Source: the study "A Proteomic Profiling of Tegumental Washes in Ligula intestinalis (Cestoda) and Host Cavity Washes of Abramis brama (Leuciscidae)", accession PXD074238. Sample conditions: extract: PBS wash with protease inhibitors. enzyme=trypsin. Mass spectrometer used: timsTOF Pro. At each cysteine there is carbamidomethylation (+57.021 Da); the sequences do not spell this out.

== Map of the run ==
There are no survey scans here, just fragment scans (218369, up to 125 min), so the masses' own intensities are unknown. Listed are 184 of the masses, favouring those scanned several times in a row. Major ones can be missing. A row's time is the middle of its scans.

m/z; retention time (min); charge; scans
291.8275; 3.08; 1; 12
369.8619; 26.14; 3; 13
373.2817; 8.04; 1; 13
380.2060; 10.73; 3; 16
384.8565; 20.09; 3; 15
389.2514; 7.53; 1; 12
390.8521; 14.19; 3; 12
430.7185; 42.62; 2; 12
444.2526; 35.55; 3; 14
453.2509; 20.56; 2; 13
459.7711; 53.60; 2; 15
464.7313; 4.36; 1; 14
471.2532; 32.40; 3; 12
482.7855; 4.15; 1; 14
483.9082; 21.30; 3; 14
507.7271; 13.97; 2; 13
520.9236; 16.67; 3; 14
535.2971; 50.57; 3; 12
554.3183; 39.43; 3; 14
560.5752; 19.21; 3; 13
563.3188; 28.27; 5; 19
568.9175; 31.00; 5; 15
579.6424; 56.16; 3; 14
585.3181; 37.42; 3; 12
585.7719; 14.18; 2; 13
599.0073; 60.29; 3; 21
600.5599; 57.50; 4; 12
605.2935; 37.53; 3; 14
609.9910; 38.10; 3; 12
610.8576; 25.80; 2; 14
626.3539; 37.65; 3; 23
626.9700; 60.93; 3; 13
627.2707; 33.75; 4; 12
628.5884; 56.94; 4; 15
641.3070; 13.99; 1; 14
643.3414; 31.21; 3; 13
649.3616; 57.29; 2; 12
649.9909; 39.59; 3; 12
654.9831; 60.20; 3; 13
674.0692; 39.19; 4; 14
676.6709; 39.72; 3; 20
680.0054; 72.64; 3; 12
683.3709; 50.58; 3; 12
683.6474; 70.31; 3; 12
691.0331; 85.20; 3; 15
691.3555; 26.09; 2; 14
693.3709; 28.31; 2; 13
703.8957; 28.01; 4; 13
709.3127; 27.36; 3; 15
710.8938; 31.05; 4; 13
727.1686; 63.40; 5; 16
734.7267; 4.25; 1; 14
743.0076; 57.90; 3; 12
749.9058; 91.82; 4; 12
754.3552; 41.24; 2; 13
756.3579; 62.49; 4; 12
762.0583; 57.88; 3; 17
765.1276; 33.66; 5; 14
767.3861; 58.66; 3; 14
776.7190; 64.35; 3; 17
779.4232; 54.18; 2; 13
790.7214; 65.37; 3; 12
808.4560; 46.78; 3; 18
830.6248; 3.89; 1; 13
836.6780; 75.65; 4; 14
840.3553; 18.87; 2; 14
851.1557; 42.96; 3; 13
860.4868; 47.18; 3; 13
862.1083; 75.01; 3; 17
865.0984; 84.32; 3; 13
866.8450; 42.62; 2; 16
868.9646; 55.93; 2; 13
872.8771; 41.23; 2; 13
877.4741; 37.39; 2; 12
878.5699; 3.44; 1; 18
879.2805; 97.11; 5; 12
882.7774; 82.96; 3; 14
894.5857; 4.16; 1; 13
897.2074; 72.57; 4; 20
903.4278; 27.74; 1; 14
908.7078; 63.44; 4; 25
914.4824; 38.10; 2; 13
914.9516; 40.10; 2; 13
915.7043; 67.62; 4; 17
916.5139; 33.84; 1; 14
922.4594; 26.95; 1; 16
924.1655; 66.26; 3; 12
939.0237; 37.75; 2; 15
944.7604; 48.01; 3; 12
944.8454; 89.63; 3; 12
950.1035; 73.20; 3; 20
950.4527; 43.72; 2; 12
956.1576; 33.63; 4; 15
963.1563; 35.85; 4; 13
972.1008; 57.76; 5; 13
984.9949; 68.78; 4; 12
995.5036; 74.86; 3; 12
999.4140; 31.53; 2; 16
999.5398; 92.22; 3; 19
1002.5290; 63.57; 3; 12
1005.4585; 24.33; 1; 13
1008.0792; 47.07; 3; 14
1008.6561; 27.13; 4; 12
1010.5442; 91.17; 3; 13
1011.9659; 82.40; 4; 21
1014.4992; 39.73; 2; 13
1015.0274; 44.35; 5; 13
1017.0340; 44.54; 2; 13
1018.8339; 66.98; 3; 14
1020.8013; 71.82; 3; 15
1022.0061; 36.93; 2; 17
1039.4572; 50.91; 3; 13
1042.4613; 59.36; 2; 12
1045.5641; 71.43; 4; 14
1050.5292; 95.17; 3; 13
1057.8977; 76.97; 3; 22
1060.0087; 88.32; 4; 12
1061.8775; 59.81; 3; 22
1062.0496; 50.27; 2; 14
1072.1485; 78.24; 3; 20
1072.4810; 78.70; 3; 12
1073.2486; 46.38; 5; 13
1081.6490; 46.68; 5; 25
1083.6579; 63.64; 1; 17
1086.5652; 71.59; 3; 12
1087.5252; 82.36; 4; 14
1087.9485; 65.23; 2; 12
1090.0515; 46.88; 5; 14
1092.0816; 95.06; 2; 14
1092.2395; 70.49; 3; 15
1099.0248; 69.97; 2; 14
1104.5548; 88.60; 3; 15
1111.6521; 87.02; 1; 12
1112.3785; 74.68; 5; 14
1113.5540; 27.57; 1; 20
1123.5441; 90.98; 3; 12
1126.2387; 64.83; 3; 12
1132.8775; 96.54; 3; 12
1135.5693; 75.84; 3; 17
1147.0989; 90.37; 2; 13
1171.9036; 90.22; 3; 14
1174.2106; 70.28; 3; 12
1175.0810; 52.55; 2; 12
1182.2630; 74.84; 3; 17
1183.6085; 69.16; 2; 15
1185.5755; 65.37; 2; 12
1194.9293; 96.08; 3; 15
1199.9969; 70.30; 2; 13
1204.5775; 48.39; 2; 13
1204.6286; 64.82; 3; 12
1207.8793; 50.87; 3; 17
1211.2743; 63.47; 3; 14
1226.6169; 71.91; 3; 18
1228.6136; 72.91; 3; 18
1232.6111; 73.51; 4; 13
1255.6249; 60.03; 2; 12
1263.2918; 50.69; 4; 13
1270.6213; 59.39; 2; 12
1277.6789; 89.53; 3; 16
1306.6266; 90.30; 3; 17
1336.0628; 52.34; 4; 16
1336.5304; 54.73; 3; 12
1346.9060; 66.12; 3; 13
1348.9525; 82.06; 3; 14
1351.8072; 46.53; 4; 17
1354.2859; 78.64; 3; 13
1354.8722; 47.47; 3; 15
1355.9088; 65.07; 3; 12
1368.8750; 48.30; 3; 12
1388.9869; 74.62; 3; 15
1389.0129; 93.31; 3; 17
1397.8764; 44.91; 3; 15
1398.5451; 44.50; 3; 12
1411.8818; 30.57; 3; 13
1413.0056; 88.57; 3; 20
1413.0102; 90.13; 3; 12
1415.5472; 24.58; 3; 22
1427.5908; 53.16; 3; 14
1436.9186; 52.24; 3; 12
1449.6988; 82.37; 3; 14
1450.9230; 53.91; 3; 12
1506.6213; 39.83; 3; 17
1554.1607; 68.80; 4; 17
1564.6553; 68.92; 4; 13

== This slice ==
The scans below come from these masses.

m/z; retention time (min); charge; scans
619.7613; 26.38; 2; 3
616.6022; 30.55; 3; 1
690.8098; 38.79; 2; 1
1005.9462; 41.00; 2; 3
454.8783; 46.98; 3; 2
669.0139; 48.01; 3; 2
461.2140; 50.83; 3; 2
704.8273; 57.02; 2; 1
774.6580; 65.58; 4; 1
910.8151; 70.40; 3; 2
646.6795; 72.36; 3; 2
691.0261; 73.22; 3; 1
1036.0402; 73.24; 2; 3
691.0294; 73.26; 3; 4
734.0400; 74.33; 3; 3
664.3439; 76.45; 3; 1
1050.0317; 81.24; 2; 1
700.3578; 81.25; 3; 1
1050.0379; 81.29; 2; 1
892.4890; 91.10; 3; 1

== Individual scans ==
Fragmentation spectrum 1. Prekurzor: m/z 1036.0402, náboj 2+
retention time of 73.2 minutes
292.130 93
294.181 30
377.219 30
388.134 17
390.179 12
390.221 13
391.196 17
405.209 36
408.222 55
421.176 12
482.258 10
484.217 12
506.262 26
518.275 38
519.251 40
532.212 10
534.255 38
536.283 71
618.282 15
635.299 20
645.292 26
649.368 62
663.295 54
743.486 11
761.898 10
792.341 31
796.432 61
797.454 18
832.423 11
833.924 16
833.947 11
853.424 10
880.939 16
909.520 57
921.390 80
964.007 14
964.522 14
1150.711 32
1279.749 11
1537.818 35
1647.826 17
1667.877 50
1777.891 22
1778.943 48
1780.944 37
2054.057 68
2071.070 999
Assigned peaks: 292.130 is b3, 294.181 is y2, 377.219 is a4, 388.134 is internal EEE, 390.179 is internal QNF, 391.196 is y3-NH3, 405.209 is b4, 408.222 is y3, 506.262 is a5, 518.275 is y4-H2O, 519.251 is y4-NH3, 534.255 is b5, 536.283 is y4, 635.299 is a6, 645.292 is b6-H2O, 649.368 is y5, 663.295 is b6, 792.341 is b7, 796.432 is y6, 832.423 is b14^2, 833.947 is y13^2, 880.939 is b15-NH3^2, 909.520 is y7, 921.390 is b8, 964.007 is y15^2, 1150.711 is y9, 1279.749 is y10, 1537.818 is y12, 1777.891 is b15, 2071.070 is precursor
Peptide call: SGFIEEEELKLFLQNFK [very strong, 99%]

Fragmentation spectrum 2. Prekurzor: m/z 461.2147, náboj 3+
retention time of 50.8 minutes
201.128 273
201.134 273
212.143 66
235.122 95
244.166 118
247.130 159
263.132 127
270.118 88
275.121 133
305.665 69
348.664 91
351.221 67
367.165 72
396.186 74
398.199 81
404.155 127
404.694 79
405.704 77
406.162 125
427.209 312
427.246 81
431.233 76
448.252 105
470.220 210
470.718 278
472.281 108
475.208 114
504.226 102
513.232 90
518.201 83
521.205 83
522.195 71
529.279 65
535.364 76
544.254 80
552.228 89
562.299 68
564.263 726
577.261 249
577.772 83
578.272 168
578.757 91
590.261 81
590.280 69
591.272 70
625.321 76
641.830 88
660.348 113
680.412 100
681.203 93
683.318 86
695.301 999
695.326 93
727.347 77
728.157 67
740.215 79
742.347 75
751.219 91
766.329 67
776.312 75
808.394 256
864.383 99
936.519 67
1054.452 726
Assigned peaks: 396.186 is y6-NH3^2, 404.694 is y6^2, 406.162 is internal MHH, 427.209 is y3, 470.220 is y7^2, 513.232 is internal MLMH, 564.263 is y4, 577.261 is y9^2, 695.301 is y5, 808.394 is y6, 1054.452 is y8
Peptide call: DIVN[Deamidated]MLMHHDR [very strong, 99%]

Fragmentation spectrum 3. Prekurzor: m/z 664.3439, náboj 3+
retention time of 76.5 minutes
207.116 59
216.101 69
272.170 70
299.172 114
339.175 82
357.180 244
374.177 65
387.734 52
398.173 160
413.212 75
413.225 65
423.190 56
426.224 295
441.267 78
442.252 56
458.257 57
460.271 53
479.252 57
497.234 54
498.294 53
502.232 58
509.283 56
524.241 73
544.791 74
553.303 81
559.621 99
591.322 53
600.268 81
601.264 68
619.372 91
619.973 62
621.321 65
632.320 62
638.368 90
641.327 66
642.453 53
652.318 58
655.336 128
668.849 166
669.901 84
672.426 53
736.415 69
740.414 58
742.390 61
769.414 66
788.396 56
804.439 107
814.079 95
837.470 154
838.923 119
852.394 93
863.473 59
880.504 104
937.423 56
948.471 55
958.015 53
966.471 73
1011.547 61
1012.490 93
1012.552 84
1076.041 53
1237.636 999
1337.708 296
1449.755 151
Assigned peaks: 299.172 is b4, 357.180 is internal LQD, 374.177 is internal EML, 426.224 is y3, 524.241 is b6-H2O, 600.268 is internal PEMLE, 638.368 is y5, 655.336 is b7, 668.849 is y11^2, 863.473 is y7-NH3, 880.504 is y7, 1011.547 is y8, 1237.636 is y10
Peptide call: GAGLQDLVPEMLEVLHNR [strong, 90%]

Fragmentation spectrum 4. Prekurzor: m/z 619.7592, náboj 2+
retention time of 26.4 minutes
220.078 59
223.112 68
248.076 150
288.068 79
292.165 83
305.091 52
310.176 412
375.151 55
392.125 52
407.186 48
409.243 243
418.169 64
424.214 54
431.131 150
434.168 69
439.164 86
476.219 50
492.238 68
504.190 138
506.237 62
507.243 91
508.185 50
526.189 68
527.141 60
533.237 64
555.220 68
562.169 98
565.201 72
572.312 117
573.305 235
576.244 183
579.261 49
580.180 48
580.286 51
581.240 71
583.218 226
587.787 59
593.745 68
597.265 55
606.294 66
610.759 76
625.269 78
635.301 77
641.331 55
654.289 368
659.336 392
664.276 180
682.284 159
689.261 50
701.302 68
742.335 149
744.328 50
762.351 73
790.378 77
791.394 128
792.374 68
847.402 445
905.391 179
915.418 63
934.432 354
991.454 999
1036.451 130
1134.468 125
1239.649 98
Assigned peaks: nothing assigned
Peptide call: none found

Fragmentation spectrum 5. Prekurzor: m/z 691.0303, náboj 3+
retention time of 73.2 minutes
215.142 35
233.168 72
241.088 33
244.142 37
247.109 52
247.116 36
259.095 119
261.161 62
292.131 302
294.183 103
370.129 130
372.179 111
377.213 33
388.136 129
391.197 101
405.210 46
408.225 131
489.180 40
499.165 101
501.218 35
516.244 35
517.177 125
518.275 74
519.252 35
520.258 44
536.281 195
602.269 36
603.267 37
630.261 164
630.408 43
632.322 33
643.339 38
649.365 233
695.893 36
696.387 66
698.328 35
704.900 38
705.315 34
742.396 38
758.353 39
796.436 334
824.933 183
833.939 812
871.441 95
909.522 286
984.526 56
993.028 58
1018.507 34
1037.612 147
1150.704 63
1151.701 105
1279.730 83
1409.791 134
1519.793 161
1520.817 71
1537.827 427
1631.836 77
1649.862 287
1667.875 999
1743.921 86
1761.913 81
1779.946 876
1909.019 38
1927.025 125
Same neutral mass as scan 1, in a different charge state and at about the same time. Shared peaks include that scan's y4, y5, y6, y7, y9, y10, y12 and y13^2.
Assigned peaks: 259.095 is internal EE, 261.161 is internal FI, 292.131 is b3, 294.183 is y2, 372.179 is internal IEE, 388.136 is internal EEE, 391.197 is y3-NH3, 405.210 is b4, 408.225 is y3, 501.218 is internal IEEE, 516.244 is b5-H2O, 517.177 is internal EEEE, 518.275 is y4-H2O, 519.252 is y4-NH3, 536.281 is y4, 649.365 is y5, 695.893 is y11-H2O^2, 696.387 is y11-NH3^2, 704.900 is y11^2, 796.436 is y6, 824.933 is y13-H2O^2, 833.939 is y13^2, 909.522 is y7, 1037.612 is y8, 1150.704 is y9, 1279.730 is y10, 1519.793 is y12-H2O, 1520.817 is y12-NH3, 1537.827 is y12, 1649.862 is y13-NH3, 1761.913 is y14-H2O, 1779.946 is y14, 1909.019 is y15-H2O, 1927.025 is y15
Peptide call: SGFIEEEELKLFLQNFK [very strong, 99%]

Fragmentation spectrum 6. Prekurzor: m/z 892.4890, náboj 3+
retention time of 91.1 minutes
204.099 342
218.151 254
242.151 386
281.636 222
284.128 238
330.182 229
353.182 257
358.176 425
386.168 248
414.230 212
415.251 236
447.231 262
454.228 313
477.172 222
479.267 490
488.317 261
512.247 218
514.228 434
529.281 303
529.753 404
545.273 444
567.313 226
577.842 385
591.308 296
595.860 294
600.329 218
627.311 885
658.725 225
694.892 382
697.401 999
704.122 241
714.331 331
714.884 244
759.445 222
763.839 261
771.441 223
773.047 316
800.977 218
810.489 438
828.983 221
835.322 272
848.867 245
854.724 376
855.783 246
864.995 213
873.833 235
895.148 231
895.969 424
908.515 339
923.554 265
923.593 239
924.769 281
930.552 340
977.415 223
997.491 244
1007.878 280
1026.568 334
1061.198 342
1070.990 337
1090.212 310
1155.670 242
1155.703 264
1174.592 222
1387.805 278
Assigned peaks: 358.176 is a5, 386.168 is b5, 514.228 is b6, 627.311 is b7, 697.401 is y6, 714.331 is b8, 810.489 is y7, 828.983 is y15^2, 923.554 is y8, 1387.805 is y12
Peptide call: GAAGEQLSFASGLVYSLTLLQATLHK [strong, 90%]

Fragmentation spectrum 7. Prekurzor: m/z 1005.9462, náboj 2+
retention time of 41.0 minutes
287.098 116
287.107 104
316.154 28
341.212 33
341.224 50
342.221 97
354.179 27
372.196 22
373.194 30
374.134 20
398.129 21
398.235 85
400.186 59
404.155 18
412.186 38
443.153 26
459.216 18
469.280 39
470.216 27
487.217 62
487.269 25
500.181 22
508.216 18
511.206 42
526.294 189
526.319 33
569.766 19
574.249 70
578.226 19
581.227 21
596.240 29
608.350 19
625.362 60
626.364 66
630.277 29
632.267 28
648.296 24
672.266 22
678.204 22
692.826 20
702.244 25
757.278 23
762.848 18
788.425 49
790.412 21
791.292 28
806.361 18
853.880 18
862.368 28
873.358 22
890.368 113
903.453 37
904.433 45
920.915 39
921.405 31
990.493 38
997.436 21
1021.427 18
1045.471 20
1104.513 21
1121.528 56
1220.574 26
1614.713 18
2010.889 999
Assigned peaks: nothing assigned
Peptide call: no peptide assigned

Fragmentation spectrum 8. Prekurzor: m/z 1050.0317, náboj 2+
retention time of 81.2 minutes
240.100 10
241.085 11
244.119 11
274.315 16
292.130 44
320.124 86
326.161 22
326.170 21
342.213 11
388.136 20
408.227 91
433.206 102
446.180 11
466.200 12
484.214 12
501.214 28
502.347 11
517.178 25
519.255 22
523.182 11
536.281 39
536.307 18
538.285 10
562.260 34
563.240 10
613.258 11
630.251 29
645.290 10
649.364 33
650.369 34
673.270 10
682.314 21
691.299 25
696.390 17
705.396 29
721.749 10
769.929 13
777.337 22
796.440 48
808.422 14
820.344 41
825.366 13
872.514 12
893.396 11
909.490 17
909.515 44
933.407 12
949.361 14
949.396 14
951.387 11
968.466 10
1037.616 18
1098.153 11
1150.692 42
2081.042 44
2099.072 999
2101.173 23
Against scan 5, this peptide measures about 27.98 Da heavier. Shared peaks include scan 5's y3, y4, y5, y6, y7, y8 and y9.
Assigned peaks: 292.130 is a3, 320.124 is b3, 388.136 is internal EEE, 408.227 is y3, 433.206 is b4, 517.178 is internal EEEE, 519.255 is y4-NH3, 536.281 is y4, 562.260 is b5, 649.364 is y5, 673.270 is b6-H2O, 691.299 is b6, 696.390 is y11-NH3^2, 796.440 is y6, 820.344 is b7, 909.515 is y7, 949.396 is b8, 968.466 is b16-NH3^2, 1037.616 is y8, 1150.692 is y9, 2099.072 is precursor
Peptide call: [Formyl]-SGFIEEEELKLFLQNFK [strong, 85%]

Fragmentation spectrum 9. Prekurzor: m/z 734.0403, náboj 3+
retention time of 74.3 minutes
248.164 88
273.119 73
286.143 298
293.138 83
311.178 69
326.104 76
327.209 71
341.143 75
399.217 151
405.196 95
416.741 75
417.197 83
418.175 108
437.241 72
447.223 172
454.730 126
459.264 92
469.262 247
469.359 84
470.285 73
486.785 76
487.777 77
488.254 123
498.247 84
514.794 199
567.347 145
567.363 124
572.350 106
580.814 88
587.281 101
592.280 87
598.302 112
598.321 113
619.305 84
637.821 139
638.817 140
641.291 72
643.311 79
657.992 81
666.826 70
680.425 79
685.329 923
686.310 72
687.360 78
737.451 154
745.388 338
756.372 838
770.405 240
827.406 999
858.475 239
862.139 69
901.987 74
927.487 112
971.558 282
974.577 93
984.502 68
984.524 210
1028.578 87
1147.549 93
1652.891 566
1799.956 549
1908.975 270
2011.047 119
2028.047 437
Assigned peaks: 405.196 is y7-H2O^2, 454.730 is y8-H2O^2, 514.794 is b10^2, 567.347 is internal PDKII, 637.821 is b12^2, 685.329 is y5, 687.360 is b13^2, 745.388 is b7, 858.475 is b8, 971.558 is b9, 1028.578 is b10, 1908.975 is y17
Peptide call: AGYPDKIIIGMDVAASEFFK[Formyl] [very weak, 25%]; or AGYPDKIIIGMDVAAS[Formyl]EFFK [very weak, 15%]

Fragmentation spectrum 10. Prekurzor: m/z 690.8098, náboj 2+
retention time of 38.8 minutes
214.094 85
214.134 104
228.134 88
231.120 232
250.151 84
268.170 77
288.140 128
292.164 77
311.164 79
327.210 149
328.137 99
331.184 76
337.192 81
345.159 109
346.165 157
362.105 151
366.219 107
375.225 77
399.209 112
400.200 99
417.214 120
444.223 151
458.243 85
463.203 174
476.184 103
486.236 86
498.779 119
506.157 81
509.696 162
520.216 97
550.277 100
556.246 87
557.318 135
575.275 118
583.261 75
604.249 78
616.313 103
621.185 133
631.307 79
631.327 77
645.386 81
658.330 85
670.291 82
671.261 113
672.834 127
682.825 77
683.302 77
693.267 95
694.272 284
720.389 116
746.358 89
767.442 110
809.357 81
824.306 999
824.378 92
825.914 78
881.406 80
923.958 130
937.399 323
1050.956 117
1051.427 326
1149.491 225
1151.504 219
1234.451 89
Assigned peaks: 231.120 is b2, 345.159 is internal MVN, 444.223 is b4, 458.243 is internal MVNL, 557.318 is b5, 693.267 is y7, 824.306 is y8, 937.399 is y9, 1051.427 is y10
Peptide call: VMVNLMDDSGN[Deamidated]GK [moderate, 65%]

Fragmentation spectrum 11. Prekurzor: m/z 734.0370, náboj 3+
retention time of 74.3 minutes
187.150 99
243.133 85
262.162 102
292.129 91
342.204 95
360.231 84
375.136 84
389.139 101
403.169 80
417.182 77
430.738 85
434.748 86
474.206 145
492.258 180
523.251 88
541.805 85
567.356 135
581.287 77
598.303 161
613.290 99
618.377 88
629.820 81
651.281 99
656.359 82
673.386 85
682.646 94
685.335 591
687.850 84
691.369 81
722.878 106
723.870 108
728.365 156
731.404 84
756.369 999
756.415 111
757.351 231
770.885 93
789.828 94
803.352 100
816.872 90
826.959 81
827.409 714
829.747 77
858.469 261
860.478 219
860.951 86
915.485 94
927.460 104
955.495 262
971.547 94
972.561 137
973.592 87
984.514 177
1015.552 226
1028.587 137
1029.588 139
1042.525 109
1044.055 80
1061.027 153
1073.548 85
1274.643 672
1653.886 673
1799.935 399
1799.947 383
Assigned peaks: nothing assigned
Peptide call: unidentified

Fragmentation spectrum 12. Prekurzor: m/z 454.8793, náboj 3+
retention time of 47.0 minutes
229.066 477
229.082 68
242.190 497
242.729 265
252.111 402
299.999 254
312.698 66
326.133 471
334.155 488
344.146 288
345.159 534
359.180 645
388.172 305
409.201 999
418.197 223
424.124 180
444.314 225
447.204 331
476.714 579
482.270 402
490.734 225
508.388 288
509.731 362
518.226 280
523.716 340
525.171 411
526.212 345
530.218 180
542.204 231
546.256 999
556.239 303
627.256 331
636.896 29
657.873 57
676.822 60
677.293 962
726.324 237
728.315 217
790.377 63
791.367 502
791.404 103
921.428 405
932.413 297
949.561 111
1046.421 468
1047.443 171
Assigned peaks: 345.159 is internal VNM, 409.201 is y3, 518.226 is y8^2, 546.256 is y4, 556.239 is b5-NH3, 677.293 is y5, 790.377 is y6, 921.428 is y7
Peptide call: DIVNMLMHHD[Dehydrated]R [strong, 85%]

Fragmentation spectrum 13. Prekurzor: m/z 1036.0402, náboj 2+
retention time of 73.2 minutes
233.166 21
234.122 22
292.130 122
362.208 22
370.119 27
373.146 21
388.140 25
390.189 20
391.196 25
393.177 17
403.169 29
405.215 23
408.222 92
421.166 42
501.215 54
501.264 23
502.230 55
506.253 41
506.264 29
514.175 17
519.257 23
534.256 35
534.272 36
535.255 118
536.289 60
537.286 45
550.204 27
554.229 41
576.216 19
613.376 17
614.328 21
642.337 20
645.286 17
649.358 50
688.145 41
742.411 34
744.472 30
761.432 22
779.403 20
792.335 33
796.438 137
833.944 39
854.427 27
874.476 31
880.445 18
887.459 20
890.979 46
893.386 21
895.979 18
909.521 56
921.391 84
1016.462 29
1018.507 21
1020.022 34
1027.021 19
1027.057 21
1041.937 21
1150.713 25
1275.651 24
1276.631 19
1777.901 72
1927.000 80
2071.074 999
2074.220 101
The same precursor as scan 1 and at about the same time. Shared peaks include that scan's b15, y3, y4, y5, y6, y7, y9 and y13^2.
Assigned peaks: 292.130 is b3, 391.196 is y3-NH3, 405.215 is b4, 408.222 is y3, 506.264 is a5, 519.257 is y4-NH3, 534.256 is b5, 536.289 is y4, 645.286 is b6-H2O, 649.358 is y5, 779.403 is y6-NH3, 792.335 is b7, 796.438 is y6, 833.944 is y13^2, 880.445 is b15-H2O^2, 893.386 is a8, 909.521 is y7, 921.391 is b8, 1016.462 is b9-H2O, 1027.021 is precursor-H2O^2, 1150.713 is y9, 1275.651 is b11, 1777.901 is b15, 1927.000 is y15, 2071.074 is precursor
Peptide call: SGFIEEEELKLFLQNFK [very strong, 99%]

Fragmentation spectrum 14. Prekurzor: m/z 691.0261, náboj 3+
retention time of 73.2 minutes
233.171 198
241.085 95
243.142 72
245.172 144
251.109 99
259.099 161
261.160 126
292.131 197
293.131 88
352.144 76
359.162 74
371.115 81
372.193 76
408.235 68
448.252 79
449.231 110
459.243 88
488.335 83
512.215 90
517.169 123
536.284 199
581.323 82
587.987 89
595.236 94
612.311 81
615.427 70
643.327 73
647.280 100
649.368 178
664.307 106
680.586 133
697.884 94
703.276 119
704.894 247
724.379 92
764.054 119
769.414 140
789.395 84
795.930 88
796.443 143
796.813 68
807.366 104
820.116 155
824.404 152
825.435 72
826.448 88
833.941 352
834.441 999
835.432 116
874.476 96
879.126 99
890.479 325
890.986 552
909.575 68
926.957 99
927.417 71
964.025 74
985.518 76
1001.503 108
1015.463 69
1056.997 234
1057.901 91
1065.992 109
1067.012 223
The same neutral mass as scan 1, in a different charge state and at about the same time. Recurring here: scan 1's b3, y4, y5, y6, y13^2 and y15^2.
Assigned peaks: 292.131 is b3, 536.284 is y4, 649.368 is y5, 704.894 is y11^2, 769.414 is y12^2, 796.443 is y6, 825.435 is y13-NH3^2, 833.941 is y13^2, 890.479 is y14^2, 890.986 is y14^2 13C, 964.025 is y15^2
Peptide call: SGFIEEEELKLFLQNFK [very strong, 99%]

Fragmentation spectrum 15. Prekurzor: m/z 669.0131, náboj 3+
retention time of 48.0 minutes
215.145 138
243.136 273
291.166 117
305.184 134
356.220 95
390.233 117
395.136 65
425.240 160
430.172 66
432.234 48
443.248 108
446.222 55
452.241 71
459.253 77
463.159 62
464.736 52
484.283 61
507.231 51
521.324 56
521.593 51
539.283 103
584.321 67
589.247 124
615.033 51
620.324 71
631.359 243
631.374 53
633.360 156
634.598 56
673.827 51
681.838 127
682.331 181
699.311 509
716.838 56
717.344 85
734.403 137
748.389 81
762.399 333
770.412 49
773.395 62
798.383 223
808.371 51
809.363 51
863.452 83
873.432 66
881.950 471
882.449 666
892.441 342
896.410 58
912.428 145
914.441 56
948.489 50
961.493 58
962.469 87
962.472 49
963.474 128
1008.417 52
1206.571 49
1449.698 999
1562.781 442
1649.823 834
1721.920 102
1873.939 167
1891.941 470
Assigned peaks: 243.136 is b2, 291.166 is y3, 356.220 is b3, 390.233 is y4, 425.240 is b4-H2O, 443.248 is b4, 633.360 is y6, 681.838 is y12^2, 716.838 is y13-NH3^2, 717.344 is y13-NH3^2 13C, 748.389 is y7, 773.395 is y14-NH3^2, 873.432 is y16-NH3^2, 881.950 is y16^2, 882.449 is y16^2 13C, 1449.698 is y13, 1562.781 is y14, 1649.823 is y15
Peptide call: VE[Methyl]LSISCNNLLDKDVGSK [strong, 85%]

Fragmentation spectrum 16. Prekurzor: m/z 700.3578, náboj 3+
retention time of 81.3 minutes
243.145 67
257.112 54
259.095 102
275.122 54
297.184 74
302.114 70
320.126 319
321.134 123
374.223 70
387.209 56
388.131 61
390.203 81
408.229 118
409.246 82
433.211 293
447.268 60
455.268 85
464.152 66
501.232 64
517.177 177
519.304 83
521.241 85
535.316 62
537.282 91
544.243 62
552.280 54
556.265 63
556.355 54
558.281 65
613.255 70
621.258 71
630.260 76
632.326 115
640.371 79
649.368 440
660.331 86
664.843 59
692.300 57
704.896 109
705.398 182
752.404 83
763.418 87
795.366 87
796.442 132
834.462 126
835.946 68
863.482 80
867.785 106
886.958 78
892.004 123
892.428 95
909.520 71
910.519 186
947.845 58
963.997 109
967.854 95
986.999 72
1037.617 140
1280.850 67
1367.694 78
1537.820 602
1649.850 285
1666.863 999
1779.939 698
Same neutral mass as scan 8, in a different charge state and at about the same time. Shared peaks include that scan's b3, b4, y3, y5, y6, y7 and y8.
Assigned peaks: 259.095 is internal EE, 302.114 is b3-H2O, 320.126 is b3, 390.203 is y6-NH3^2, 408.229 is y3, 433.211 is b4, 455.268 is y7^2, 517.177 is internal EEEE, 519.304 is y8^2, 544.243 is b5-H2O, 640.371 is y10^2, 649.368 is y5, 704.896 is y11^2, 705.398 is y11^2 13C, 796.442 is y6, 909.520 is y7, 963.997 is y15^2, 1037.617 is y8, 1537.820 is y12, 1649.850 is y13-NH3, 1666.863 is y13, 1779.939 is y14
Peptide call: [Formyl]-SGFIEEEELKLFLQNFK [moderate, 65%]; or S[Formyl]GFIEEEELKLFLQNFK [very weak, 15%]

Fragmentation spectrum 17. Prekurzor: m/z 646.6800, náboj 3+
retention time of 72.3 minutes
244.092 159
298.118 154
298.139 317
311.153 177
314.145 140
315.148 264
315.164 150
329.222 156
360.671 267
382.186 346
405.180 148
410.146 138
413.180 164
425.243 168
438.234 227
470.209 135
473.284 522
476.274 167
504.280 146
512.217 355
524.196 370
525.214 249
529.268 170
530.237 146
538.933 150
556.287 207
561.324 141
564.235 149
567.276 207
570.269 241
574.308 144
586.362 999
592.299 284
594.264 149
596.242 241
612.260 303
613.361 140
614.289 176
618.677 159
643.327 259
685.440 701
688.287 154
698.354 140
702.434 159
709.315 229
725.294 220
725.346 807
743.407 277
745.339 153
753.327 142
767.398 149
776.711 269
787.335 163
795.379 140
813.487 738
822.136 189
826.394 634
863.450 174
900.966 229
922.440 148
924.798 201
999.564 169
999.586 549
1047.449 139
Assigned peaks: nothing assigned
Peptide call: unassigned

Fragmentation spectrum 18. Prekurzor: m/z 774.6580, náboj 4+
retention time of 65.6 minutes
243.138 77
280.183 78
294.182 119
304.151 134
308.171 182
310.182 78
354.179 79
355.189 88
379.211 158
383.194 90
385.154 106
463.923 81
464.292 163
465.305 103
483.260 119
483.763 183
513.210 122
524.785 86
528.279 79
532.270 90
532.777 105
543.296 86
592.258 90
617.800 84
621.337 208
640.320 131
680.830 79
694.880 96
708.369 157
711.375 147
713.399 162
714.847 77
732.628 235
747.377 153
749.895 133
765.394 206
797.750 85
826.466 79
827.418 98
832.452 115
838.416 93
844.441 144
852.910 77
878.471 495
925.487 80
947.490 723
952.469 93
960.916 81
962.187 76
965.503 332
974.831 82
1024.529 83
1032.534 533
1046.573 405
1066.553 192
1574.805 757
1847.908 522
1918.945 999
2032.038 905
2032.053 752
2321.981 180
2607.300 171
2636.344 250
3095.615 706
Assigned peaks: 308.171 is b3, 379.211 is b4, 383.194 is y10^3, 621.337 is b6, 640.320 is y17^3, 694.880 is y12^2, 747.377 is y7, 844.441 is y15^2, 974.831 is y27^3, 1032.534 is y9, 1574.805 is y14, 1847.908 is y16, 1918.945 is y17, 2032.038 is y18
Peptide call: VAHALENGLGVIACIGEKLDEREAGITEK selected as M+3 [weak, 60%]; or VAHALEN[Deamidated]GLGVIACIGEKLDEREAGITEK selected as M+2 [very weak, 25%]

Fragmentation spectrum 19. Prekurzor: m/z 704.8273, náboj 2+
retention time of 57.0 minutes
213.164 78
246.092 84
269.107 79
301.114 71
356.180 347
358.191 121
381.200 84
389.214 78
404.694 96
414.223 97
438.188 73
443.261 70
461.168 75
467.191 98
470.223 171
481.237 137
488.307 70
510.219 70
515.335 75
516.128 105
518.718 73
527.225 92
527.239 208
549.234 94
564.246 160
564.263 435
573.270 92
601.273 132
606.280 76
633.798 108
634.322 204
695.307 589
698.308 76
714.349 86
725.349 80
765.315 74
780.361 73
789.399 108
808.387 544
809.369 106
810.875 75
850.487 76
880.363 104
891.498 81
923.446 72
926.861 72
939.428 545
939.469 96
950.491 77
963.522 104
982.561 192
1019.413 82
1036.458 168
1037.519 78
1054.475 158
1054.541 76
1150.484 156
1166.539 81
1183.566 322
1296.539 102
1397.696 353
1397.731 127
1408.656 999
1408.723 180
Against scan 2, the neutral mass is about 27.02 Da heavier. The peaks in common include that scan's y4, y5, y6 and y6^2.
Assigned peaks: 356.180 is b3, 404.694 is y6^2, 470.223 is b4, 527.239 is y8^2, 564.263 is y4, 695.307 is y5, 714.349 is b6, 808.387 is y6, 939.428 is y7
Peptide call: [Formyl]-DIVNMLMHHDR [moderate, 80%]

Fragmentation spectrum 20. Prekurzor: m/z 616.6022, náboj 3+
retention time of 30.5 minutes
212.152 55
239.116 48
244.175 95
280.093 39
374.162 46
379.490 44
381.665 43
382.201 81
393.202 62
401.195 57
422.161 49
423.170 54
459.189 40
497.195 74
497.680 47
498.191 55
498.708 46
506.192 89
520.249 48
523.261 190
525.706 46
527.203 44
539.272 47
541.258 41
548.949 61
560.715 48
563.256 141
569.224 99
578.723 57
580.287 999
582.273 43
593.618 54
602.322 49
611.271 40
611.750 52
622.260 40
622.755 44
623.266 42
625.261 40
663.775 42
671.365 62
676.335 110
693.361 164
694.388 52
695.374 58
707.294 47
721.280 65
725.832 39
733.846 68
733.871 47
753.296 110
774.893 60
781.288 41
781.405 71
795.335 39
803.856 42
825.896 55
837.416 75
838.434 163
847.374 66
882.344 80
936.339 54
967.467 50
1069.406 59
Assigned peaks: 459.189 is b4, 497.195 is b8-H2O^2, 506.192 is b8^2, 523.261 is y4, 525.706 is b9-H2O^2, 563.256 is y5-NH3, 569.224 is b10-H2O^2, 580.287 is y5, 622.260 is b5, 676.335 is y6-NH3, 693.361 is y6, 753.296 is b6, 837.416 is y8, 882.344 is b7
Peptide call: YGTHYMEEGSLGGQYR [strong, 90%]

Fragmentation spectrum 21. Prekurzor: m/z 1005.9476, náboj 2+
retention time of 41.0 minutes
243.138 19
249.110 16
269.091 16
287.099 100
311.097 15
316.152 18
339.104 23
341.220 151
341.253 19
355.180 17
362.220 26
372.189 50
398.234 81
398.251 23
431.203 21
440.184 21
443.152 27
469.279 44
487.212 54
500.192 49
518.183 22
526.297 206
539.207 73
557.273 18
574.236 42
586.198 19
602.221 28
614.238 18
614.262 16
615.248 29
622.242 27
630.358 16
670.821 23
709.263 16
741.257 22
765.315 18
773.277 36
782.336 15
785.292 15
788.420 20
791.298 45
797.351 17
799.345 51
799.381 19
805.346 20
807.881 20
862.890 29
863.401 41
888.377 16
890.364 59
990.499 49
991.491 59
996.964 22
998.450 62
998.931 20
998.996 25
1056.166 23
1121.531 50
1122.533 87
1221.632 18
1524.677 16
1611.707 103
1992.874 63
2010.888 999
Assigned peaks: nothing assigned
Peptide call: unassigned

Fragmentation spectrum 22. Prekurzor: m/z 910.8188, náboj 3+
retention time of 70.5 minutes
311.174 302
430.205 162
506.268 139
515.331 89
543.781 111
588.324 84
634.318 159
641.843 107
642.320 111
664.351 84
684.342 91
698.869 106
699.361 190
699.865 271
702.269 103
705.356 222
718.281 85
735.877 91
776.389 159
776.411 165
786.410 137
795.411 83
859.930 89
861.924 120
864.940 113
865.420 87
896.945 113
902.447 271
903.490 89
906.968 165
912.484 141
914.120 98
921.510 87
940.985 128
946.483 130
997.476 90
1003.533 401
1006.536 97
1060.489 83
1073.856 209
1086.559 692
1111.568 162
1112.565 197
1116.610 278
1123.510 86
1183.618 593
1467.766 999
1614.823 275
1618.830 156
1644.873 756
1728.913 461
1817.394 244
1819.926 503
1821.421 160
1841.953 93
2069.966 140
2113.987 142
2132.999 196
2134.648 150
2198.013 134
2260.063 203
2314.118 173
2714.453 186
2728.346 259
Assigned peaks: nothing assigned
Peptide call: no confident match

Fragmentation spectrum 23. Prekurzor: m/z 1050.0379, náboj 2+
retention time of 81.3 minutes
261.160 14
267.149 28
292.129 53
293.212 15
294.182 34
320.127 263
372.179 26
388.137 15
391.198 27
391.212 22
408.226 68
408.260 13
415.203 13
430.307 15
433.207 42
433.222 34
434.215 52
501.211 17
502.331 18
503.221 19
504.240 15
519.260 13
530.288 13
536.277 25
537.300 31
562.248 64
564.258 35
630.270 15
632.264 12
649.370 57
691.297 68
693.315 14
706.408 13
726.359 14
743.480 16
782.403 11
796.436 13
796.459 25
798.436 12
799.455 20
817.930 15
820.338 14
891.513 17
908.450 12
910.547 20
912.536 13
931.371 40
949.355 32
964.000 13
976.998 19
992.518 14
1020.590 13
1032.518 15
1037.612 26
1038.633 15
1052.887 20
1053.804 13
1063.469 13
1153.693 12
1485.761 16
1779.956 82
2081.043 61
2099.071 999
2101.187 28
Same precursor as scan 8 and at about the same time. Recurring here: that scan's b5, b6, b7, y3, y4, y5, y6 and y8.
Assigned peaks: 292.129 is a3, 294.182 is y2, 320.127 is b3, 372.179 is internal IEE, 388.137 is internal EEE, 391.198 is y3-NH3, 408.226 is y3, 415.203 is b4-H2O, 433.207 is b4, 519.260 is y4-NH3, 536.277 is y4, 562.248 is b5, 649.370 is y5, 691.297 is b6, 782.403 is b13^2, 796.436 is y6, 820.338 is b7, 931.371 is b8-H2O, 964.000 is y15^2, 976.998 is b16^2, 992.518 is y16^2, 1020.590 is y8-NH3, 1037.612 is y8, 1779.956 is y14, 2099.071 is precursor
Peptide call: [Formyl]-SGFIEEEELKLFLQNFK [strong, 85%]

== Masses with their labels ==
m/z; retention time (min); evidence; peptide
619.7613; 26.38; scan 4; unlabelled
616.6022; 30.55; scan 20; YGTHYMEEGSLGGQYR
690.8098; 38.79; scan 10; VMVNLMDDSGN[Deamidated]GK (uncertain)
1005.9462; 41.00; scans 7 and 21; unlabelled
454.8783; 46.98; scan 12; DIVNMLMHHD[Dehydrated]R
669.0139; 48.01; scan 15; VE[Methyl]LSISCNNLLDKDVGSK
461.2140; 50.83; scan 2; DIVN[Deamidated]MLMHHDR
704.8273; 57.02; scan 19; [Formyl]-DIVNMLMHHDR (uncertain)
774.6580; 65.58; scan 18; VAHALENGLGVIACIGEKLDEREAGITEK selected as M+3 (uncertain)
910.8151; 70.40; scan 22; unlabelled
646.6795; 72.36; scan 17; unlabelled
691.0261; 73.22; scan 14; SGFIEEEELKLFLQNFK
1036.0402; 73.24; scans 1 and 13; SGFIEEEELKLFLQNFK
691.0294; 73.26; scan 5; SGFIEEEELKLFLQNFK
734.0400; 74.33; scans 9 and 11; AGYPDKIIIGMDVAASEFFK[Formyl] (only a guess)
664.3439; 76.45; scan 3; GAGLQDLVPEMLEVLHNR
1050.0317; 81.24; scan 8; [Formyl]-SGFIEEEELKLFLQNFK
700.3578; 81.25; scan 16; [Formyl]-SGFIEEEELKLFLQNFK (uncertain)
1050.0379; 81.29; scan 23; [Formyl]-SGFIEEEELKLFLQNFK
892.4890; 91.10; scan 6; GAAGEQLSFASGLVYSLTLLQATLHK